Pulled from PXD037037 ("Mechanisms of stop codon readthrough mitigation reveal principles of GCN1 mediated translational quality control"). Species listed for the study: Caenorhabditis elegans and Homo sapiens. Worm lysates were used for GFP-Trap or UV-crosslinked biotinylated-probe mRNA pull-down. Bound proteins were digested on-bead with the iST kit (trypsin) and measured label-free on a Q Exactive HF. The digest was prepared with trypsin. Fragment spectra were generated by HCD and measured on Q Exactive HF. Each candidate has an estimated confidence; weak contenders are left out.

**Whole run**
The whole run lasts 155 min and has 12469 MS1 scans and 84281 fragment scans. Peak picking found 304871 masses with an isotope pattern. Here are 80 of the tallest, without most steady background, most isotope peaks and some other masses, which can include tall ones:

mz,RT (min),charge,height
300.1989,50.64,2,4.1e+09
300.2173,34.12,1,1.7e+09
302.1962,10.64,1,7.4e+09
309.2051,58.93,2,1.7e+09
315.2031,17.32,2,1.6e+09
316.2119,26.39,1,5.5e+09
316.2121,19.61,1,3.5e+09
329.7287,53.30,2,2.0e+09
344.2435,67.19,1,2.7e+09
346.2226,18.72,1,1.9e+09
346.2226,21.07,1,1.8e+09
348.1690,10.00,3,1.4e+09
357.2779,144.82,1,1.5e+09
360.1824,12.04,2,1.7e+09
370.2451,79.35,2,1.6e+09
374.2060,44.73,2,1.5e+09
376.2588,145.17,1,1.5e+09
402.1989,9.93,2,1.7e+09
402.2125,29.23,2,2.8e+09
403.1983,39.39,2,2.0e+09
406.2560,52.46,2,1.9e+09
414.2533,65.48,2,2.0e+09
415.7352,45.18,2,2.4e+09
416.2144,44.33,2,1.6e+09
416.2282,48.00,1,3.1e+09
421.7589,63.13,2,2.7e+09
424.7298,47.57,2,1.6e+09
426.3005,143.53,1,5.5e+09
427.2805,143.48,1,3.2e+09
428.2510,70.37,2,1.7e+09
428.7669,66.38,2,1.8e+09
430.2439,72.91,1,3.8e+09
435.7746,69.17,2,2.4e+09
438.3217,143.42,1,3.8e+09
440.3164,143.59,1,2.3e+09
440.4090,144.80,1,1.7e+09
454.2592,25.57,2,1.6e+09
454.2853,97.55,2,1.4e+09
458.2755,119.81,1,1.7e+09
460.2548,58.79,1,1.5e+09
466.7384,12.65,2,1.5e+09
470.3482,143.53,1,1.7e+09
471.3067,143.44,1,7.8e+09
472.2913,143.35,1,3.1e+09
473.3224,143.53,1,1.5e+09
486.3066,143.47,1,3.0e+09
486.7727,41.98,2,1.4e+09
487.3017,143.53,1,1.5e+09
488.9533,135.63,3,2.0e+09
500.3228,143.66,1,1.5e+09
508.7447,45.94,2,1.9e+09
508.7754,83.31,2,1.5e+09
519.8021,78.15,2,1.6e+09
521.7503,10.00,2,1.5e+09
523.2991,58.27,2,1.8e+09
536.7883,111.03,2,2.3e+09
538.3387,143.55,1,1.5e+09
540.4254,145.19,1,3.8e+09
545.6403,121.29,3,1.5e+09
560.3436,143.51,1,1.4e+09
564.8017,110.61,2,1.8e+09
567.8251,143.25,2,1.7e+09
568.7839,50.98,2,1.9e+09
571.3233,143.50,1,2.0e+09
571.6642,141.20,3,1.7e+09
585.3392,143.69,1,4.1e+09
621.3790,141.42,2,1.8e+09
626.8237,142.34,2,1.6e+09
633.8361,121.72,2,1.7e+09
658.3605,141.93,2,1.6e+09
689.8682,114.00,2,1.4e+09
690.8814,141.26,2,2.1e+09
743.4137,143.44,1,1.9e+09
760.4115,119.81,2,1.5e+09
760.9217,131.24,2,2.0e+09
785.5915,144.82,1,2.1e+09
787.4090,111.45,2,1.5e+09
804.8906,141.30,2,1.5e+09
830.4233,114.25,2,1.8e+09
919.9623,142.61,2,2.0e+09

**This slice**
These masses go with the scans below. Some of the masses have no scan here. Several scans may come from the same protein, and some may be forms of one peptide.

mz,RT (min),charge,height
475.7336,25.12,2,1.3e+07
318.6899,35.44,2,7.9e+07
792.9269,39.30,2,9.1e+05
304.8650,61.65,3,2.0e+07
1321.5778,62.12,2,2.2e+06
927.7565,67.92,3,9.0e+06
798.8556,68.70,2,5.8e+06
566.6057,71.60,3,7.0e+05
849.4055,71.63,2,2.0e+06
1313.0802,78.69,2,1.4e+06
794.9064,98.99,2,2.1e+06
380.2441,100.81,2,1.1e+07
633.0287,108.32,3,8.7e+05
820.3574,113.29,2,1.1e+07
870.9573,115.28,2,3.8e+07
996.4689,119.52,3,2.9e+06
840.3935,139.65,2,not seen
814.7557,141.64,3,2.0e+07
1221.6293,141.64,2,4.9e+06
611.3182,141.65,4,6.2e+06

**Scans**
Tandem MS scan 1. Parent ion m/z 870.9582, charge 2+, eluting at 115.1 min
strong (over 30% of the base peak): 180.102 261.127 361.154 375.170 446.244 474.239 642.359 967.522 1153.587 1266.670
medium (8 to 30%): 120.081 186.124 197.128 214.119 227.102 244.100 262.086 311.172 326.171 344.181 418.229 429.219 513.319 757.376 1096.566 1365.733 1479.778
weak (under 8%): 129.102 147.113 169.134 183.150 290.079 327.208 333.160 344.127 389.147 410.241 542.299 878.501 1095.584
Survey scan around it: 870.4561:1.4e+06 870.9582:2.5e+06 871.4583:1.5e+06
Peak assignments: no assignments
Hits: none found

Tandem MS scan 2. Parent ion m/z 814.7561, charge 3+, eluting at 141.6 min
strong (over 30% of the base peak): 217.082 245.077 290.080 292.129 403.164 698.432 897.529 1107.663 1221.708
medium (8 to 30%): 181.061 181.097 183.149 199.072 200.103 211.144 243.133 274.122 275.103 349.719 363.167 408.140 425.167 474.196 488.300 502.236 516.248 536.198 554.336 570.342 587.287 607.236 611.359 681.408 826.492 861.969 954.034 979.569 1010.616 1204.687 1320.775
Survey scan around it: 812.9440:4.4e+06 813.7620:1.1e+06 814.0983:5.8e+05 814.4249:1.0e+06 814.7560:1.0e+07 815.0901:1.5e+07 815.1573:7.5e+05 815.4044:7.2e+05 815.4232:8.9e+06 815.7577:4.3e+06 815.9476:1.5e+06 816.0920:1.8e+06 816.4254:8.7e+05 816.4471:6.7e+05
Peak assignments: internal PI-CO at 183.149 | internal QA at 200.103 | internal PI at 211.144 | a2 at 217.082 | internal EL at 243.133 | b2 at 245.077 | internal LC(+57.02) at 274.122 | internal C(+57.02)E at 290.080 | internal YQ at 292.129 | y6^2 at 349.719 | internal YQA at 363.167 | internal LC(+57.02)E at 403.164 | b3 at 408.140 | y4 at 488.300 | internal C(+57.02)ELV at 502.236 | internal LC(+57.02)EL at 516.248 | b4 at 536.198 | y10^2 at 554.336 | b5 at 607.236 | y11^2 at 611.359 | y6-NH3 at 681.408 | y6 at 698.432 | y7 at 826.492 | y15^2 at 861.969 | y8 at 897.529 | y17^2 at 954.034 | y9 at 1010.616 | y10 at 1107.663 | y11-NH3 at 1204.687 | y11 at 1221.708 | y12 at 1320.775
Hits:
  DEYQALC(+57.02)ELVNPIAQPLANRK: confident, 99%
From: Putative H/ACA ribonucleoprotein complex subunit 2-like protein (Y48A6B.3, Q9XXD4)

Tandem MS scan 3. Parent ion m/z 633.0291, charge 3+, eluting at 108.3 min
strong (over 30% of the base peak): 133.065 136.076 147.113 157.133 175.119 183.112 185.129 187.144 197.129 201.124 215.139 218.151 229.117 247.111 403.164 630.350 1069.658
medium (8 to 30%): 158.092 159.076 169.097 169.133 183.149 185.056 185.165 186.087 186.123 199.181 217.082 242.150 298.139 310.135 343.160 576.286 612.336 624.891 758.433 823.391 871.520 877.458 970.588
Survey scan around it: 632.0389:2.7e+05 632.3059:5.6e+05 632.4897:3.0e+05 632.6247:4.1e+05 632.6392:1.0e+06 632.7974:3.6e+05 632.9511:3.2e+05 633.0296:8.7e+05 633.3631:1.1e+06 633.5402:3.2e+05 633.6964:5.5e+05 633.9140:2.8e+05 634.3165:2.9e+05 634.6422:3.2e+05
Peak assignments: y1 at 147.113 | a2 at 201.124 | y2 at 218.151 | b2 at 229.117 | b3-H2O at 298.139 | internal NVE at 343.160 | y6-H2O at 612.336 | y6 at 630.350 | y7 at 758.433 | y8 at 871.520 | y9 at 970.588 | y10 at 1069.658
Hits:
  LN(+0.98)SANVEVVVIKPTVDAK: fairly confident, 90%
From: Proteasome subunit alpha type-5 (pas-5, Q95008)

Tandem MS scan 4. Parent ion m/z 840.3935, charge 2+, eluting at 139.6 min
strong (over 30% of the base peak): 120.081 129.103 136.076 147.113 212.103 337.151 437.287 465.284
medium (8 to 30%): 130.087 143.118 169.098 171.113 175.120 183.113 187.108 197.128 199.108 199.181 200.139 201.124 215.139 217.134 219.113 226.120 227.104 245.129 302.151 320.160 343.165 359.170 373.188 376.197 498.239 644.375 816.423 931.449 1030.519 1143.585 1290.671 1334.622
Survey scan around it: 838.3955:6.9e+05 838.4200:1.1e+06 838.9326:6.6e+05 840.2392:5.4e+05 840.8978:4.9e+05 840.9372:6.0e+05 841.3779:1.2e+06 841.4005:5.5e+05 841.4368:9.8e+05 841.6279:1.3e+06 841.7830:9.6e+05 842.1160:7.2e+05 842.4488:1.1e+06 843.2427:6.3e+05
Peak assignments: F immonium at 120.081 | y1-H2O at 129.103 | y1-NH3 at 130.087 | Y immonium at 136.076 | y1 at 147.113 | a2 at 217.134 | b2 at 245.129 | internal VYG at 320.160 | y4 at 498.239 | y11 at 1334.622
Hits:
  FPTPNSFEYVYGMK: fairly confident, 90%
From: RRM domain-containing protein (nono-1, B3GWA1)

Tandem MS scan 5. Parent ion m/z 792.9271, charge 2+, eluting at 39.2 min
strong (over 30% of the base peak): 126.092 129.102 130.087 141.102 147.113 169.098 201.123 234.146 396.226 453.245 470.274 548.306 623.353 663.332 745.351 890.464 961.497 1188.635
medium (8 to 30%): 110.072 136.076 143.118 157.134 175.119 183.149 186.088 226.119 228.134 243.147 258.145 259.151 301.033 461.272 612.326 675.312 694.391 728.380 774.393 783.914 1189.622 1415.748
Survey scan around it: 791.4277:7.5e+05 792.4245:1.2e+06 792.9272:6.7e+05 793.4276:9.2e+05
Peak assignments: no assignments
Hits: unidentified

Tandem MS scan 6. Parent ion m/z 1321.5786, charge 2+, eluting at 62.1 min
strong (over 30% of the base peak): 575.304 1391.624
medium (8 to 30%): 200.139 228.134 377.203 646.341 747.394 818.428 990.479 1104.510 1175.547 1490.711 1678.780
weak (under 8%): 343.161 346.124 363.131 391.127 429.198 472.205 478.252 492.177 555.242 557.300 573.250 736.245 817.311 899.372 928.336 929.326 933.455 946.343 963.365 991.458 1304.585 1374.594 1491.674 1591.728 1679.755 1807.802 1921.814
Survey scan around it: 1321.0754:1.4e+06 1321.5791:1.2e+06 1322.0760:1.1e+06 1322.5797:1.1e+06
Peak assignments: a2 at 200.139 | b2 at 228.134 | b3 at 343.161 | internal DET at 346.124 | internal TM(+15.99)N at 363.131 | y3 at 377.203 | internal M(+15.99)NE at 391.127 | internal PTTE at 429.198 | b4 at 472.205 | y4 at 478.252 | internal ETM(+15.99)N at 492.177 | b5-H2O at 555.242 | y5-H2O at 557.300 | b5 at 573.250 | y5 at 575.304 | y6 at 646.341 | y7 at 747.394 | b7-NH3 at 817.311 | y8 at 818.428 | b8-CH4SO at 899.372 | y9 at 933.455 | b8-NH3 at 946.343 | b8 at 963.365 | y10 at 990.479 | y11 at 1104.510 | y12 at 1175.547 | y13 at 1304.585 | y14-NH3 at 1374.594 | y14 at 1391.624 | y15 at 1490.711 | y16 at 1591.728 | y17 at 1678.780 | y18 at 1807.802
Hits:
  NLDETM(+15.99)NESTVSEANGDATAPTTEK at M+1: confident, 99%
From: Putative H/ACA ribonucleoprotein complex subunit 2-like protein (Y48A6B.3, Q9XXD4)

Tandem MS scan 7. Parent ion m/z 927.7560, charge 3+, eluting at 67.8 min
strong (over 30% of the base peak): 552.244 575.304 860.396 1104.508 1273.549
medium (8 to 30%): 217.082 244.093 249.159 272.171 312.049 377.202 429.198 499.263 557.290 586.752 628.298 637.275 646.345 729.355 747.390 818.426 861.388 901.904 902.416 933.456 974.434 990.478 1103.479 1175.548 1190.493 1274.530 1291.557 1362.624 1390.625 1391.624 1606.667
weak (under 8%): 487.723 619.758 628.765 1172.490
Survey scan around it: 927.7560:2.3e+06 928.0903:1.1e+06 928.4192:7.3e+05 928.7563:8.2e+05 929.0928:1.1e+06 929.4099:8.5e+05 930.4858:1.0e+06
Peak assignments: internal ES at 217.082 | internal NE at 244.093 | y3 at 377.202 | internal PTTE at 429.198 | b8^2 at 487.723 | b4 at 499.263 | b9^2 at 552.244 | y5-H2O at 557.290 | y5 at 575.304 | b10-H2O^2 at 586.752 | b5 at 628.298 | b11-H2O^2 at 637.275 | y6 at 646.345 | b6 at 729.355 | y7 at 747.390 | y8 at 818.426 | b7 at 860.396 | y9 at 933.456 | b8 at 974.434 | y10 at 990.478 | b9 at 1103.479 | y11 at 1104.508 | b10-H2O at 1172.490 | y12 at 1175.548 | b10 at 1190.493 | b11-H2O at 1273.549 | b11-NH3 at 1274.530 | b11 at 1291.557 | a12 at 1362.624 | b12 at 1390.625 | y14 at 1391.624
Hits:
  RNLDETMNESTVSEANGDATAPTTEK: confident, 99%
From: Putative H/ACA ribonucleoprotein complex subunit 2-like protein (Y48A6B.3, Q9XXD4)

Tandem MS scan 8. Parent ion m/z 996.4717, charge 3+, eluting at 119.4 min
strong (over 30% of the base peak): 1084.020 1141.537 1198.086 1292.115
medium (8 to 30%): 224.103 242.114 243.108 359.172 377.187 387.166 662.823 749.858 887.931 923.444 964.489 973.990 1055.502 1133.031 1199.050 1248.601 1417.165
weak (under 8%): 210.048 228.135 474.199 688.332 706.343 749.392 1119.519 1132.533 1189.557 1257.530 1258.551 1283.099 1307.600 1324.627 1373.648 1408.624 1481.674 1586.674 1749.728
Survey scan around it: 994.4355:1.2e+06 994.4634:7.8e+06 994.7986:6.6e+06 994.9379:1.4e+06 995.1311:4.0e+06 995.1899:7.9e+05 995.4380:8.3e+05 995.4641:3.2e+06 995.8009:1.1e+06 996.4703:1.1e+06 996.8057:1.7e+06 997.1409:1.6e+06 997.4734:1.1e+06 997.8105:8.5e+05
Peak assignments: b3-H2O at 224.103 | b3 at 242.114 | b4-H2O at 387.166 | b5-H2O at 474.199 | y11^2 at 662.823 | b7-H2O at 688.332 | b7 at 706.343 | y6 at 749.392 | y13^2 at 749.858 | y15^2 at 887.931 | y16^2 at 923.444 | y17^2 at 973.990 | y18^2 at 1055.502 | y19^2 at 1084.020 | y20-H2O^2 at 1132.533 | y20-NH3^2 at 1133.031 | y20^2 at 1141.537 | y21-NH3^2 at 1189.557 | y21^2 at 1198.086 | y22^2 at 1248.601 | y23-H2O^2 at 1283.099 | y23^2 at 1292.115 | y24^2 at 1373.648 | y25^2 at 1417.165 | y13-NH3 at 1481.674
Hits:
  GPSYSTIN(+0.98)GYTAYISSPSYVETESTRR: confident, 99%
From: Aggrecan core protein (CELE_T23E7.2, Q8MXJ1)

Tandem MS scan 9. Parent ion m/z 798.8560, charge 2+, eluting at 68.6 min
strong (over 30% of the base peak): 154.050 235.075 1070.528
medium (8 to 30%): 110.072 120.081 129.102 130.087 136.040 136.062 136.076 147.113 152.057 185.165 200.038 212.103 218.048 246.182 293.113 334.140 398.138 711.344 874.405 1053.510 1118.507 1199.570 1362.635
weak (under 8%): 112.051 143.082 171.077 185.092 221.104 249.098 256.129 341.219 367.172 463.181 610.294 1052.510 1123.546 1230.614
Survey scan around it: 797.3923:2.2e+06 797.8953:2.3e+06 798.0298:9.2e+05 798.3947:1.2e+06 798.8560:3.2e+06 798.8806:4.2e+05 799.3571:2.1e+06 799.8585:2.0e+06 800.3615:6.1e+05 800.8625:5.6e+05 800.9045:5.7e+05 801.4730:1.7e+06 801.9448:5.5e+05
Peak assignments: Y immonium at 136.076 | b2-CH4SO at 171.077 | b2 at 235.075 | internal YE at 293.113 | b3-CH4SO at 334.140 | b3 at 398.138 | b4-CH4SO at 463.181 | y5 at 610.294 | y6 at 711.344 | y7 at 874.405 | y9-H2O at 1052.510 | y9-NH3 at 1053.510 | y9 at 1070.528 | y10 at 1199.570 | y11 at 1362.635
Hits:
  SM(+15.99)YEPVYTSQYGR: confident, 99%
From: Aggrecan core protein (CELE_T23E7.2, Q8MXJ1)

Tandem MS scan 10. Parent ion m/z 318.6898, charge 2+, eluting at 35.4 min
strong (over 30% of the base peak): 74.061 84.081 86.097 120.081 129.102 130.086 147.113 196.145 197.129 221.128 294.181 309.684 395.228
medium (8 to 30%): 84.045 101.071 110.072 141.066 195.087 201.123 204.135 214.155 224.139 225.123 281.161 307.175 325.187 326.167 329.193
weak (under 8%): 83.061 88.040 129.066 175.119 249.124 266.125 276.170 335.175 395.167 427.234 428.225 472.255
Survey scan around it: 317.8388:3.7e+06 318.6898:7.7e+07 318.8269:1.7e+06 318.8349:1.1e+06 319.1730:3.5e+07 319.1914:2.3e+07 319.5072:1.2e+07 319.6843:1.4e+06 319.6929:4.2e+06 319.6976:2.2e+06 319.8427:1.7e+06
Peak assignments: no assignments
Hits: no reliable match

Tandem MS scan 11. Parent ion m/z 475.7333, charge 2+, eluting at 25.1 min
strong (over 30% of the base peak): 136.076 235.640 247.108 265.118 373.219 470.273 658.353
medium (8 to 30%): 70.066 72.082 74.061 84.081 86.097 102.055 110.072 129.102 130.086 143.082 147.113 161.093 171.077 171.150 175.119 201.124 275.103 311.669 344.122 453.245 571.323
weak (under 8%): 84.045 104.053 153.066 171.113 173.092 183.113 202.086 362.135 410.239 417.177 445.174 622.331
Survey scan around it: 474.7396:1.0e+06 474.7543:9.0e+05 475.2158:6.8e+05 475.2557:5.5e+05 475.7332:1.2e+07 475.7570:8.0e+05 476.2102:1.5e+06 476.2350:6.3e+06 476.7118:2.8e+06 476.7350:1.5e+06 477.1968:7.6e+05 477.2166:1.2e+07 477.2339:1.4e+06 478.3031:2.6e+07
Peak assignments: P immonium at 70.066 | T immonium at 74.061 | E-H2O immonium at 84.045 | a1 at 102.055 | Y immonium at 136.076 | y1 at 175.119 | y4^2 at 235.640 | a2 at 265.118 | b2-H2O at 275.103 | b3-H2O at 362.135 | y3 at 373.219 | y4-NH3 at 453.245 | y4 at 470.273 | y5 at 571.323 | y6 at 658.353
Hits:
  EYSTPPTR: confident, 99%
From: Aggrecan core protein (CELE_T23E7.2, Q8MXJ1)

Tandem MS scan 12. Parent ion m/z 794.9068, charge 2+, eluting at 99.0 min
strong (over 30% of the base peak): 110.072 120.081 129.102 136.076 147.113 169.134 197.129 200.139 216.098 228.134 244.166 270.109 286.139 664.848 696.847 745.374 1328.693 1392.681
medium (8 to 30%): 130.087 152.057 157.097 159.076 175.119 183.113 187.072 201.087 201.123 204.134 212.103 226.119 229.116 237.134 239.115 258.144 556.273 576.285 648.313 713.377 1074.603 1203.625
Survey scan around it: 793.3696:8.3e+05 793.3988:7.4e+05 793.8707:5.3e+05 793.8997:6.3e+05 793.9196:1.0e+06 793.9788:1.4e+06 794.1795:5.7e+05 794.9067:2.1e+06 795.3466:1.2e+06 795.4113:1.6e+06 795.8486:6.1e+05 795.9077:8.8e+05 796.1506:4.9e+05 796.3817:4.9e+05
Peak assignments: F immonium at 120.081 | y1-H2O at 129.102 | y1-NH3 at 130.087 | y1 at 147.113 | a2 at 169.134 | b2 at 197.129 | y2 at 204.134 | internal VGE at 286.139 | y12^2 at 648.313 | y13-CH4SO^2 at 664.848 | y13^2 at 696.847 | y14-CH4SO^2 at 713.377 | y14^2 at 745.374 | y13-CH4SO at 1328.693 | y13 at 1392.681
Hits:
  VPPPQTVFSVGEM(+15.99)GK: fairly confident, 90%
From: C2H2-type domain-containing protein (CELE_Y14H12B.1, H2L064)

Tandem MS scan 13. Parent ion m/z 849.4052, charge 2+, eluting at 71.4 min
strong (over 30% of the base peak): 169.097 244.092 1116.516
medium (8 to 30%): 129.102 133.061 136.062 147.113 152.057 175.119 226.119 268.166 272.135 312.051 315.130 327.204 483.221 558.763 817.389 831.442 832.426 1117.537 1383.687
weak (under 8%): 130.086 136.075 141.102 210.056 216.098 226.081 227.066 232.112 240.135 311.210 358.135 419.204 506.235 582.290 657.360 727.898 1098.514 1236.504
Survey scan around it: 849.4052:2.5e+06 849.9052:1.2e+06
Peak assignments: internal AP-CO at 141.102 | internal AP at 169.097 | y1 at 175.119 | a2 at 216.098 | b2-H2O at 226.081 | internal PAG at 226.119 | b2-NH3 at 227.066 | internal APA at 240.135 | b2 at 244.092 | internal PAV at 268.166 | y2-NH3 at 272.135 | b3 at 315.130 | b5 at 483.221 | y11^2 at 558.763 | b6 at 582.290 | y11-H2O at 1098.514 | y11 at 1116.516 | y14 at 1383.687
Hits:
  DQAPAVPAGNSGSAWNR: fairly confident, 90%
From: Ataxin-2 homolog (atx-2, G5ED29)

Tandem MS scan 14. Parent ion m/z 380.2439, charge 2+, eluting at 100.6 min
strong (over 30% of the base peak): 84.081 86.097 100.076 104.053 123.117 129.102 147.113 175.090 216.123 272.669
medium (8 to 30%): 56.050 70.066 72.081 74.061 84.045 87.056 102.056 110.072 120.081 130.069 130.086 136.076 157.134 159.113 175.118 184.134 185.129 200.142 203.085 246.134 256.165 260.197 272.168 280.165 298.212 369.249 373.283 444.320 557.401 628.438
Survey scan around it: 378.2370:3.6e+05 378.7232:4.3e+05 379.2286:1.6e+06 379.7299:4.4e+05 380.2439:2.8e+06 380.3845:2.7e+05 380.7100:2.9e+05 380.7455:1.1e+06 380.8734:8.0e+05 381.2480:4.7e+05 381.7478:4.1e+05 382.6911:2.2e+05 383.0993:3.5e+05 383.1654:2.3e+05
Peak assignments: K-NH3 immonium at 84.081 | L/I immonium at 86.097 | M immonium at 104.053 | y1-H2O at 129.102 | y1-NH3 at 130.086 | y1 at 147.113 | a2 at 175.090 | b2 at 203.085 | internal ALA at 256.165 | y2 at 260.197 | internal LAI at 298.212 | internal ALAI at 369.249 | y3 at 373.283 | y4 at 444.320 | y5 at 557.401 | y6 at 628.438
Hits:
  MALAILK: confident, 99%
From: Proteasome subunit alpha type-5 (pas-5, Q95008)

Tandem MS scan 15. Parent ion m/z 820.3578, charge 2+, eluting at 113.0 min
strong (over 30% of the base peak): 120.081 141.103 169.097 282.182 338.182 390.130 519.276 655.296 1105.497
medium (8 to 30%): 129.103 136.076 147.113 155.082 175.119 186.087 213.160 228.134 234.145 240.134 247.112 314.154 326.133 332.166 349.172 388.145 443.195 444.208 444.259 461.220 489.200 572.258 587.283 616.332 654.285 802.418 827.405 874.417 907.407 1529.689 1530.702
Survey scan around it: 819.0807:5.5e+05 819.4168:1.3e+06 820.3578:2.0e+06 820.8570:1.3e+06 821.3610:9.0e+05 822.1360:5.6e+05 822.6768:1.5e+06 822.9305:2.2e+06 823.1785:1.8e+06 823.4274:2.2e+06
Peak assignments: F immonium at 120.081 | Y immonium at 136.076 | y1 at 175.119 | y2 at 338.182 | b4 at 388.145 | y11^2 at 655.296 | y9 at 1105.497
Hits:
  SDQGFPTSGYFDYR: fairly confident, 90%
From: Ataxin-2 homolog (atx-2, G5ED29)

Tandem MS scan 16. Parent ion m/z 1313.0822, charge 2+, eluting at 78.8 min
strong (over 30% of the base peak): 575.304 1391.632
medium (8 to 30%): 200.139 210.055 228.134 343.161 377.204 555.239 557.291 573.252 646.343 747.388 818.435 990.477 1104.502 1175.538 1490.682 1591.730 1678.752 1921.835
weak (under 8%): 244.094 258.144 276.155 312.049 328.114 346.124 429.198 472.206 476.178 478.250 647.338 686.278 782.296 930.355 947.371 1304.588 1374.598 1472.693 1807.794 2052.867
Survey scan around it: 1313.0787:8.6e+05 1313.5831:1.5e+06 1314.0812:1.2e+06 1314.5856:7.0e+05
Compared with scan 7, the neutral mass is about 156.10 Da lighter. Shared peaks include scan 7's y5, y6, y7, y8, y10, y11, y12 and y14. Moved by the same mass: that scan's b4 to 343.161 (b3 here), b5 to 472.206 (b4 here), b6 to 573.252 (b5 here), b9 to 947.371 (b8 here).
Peak assignments: a2 at 200.139 | b2 at 228.134 | internal NE at 244.094 | y2-H2O at 258.144 | y2 at 276.155 | internal DET-H2O at 328.114 | b3 at 343.161 | internal DET at 346.124 | y3 at 377.204 | internal PTTE at 429.198 | b4 at 472.206 | internal ETMN at 476.178 | y4 at 478.250 | b5-H2O at 555.239 | y5-H2O at 557.291 | b5 at 573.252 | y5 at 575.304 | y6 at 646.343 | b6-H2O at 686.278 | y7 at 747.388 | y8 at 818.435 | b8-NH3 at 930.355 | b8 at 947.371 | y10 at 990.477 | y11 at 1104.502 | y12 at 1175.538 | y13 at 1304.588 | y14-NH3 at 1374.598 | y14 at 1391.632 | y15-H2O at 1472.693 | y15 at 1490.682 | y16 at 1591.730 | y17 at 1678.752 | y18 at 1807.794 | y19 at 1921.835 | y20 at 2052.867
Hits:
  NLDETMNESTVSEANGDATAPTTEK: confident, 99%
From: Putative H/ACA ribonucleoprotein complex subunit 2-like protein (Y48A6B.3, Q9XXD4)

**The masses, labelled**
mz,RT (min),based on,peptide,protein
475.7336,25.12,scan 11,EYSTPPTR,Aggrecan core protein (Q8MXJ1)
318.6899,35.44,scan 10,unknown,-
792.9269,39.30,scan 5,unknown,-
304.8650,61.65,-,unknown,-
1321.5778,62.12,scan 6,NLDETM(+15.99)NESTVSEANGDATAPTTEK at M+1,Y48A6B.3
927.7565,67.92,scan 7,RNLDETMNESTVSEANGDATAPTTEK,Y48A6B.3
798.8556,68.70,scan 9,SM(+15.99)YEPVYTSQYGR,Aggrecan core protein (Q8MXJ1)
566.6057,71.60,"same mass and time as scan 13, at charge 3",DQAPAVPAGNSGSAWNR,atx-2
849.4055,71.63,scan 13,DQAPAVPAGNSGSAWNR,atx-2
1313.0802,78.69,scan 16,NLDETMNESTVSEANGDATAPTTEK,Y48A6B.3
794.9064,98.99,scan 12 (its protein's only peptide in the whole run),VPPPQTVFSVGEM(+15.99)GK,C2H2-type domain-containing protein (H2L064) (rests on one peptide)
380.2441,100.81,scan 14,MALAILK,pas-5
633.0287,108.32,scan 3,LN(+0.98)SANVEVVVIKPTVDAK,pas-5
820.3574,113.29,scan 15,SDQGFPTSGYFDYR,atx-2
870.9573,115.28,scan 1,unknown,-
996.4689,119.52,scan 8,GPSYSTIN(+0.98)GYTAYISSPSYVETESTRR,Aggrecan core protein (Q8MXJ1)
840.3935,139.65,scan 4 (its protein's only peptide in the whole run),FPTPNSFEYVYGMK,nono-1 (rests on one peptide)
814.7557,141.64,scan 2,DEYQALC(+57.02)ELVNPIAQPLANRK,Y48A6B.3
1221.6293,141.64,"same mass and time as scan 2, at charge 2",DEYQALC(+57.02)ELVNPIAQPLANRK,Y48A6B.3
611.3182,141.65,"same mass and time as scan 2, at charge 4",DEYQALC(+57.02)ELVNPIAQPLANRK,Y48A6B.3

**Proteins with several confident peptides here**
- Scans 2, 6, 7 and 16: 3 peptides of Putative H/ACA ribonucleoprotein complex subunit 2-like protein (Y48A6B.3, Q9XXD4). These scans cover residues 4-50 of its 163 residues.
- Scans 3 and 14: 2 peptides of Proteasome subunit alpha type-5 (pas-5, Q95008). These scans cover residues 196-202 and 209-226 of its 248 residues.
- Scans 8, 9 and 11: 3 peptides of Aggrecan core protein (CELE_T23E7.2, Q8MXJ1). These scans cover residues 732-739, 828-854 and 869-881 of its 908 residues.
- Scans 13 and 15: 2 peptides of Ataxin-2 homolog (atx-2, G5ED29). These scans cover residues 396-412 and 883-896 of its 959 residues.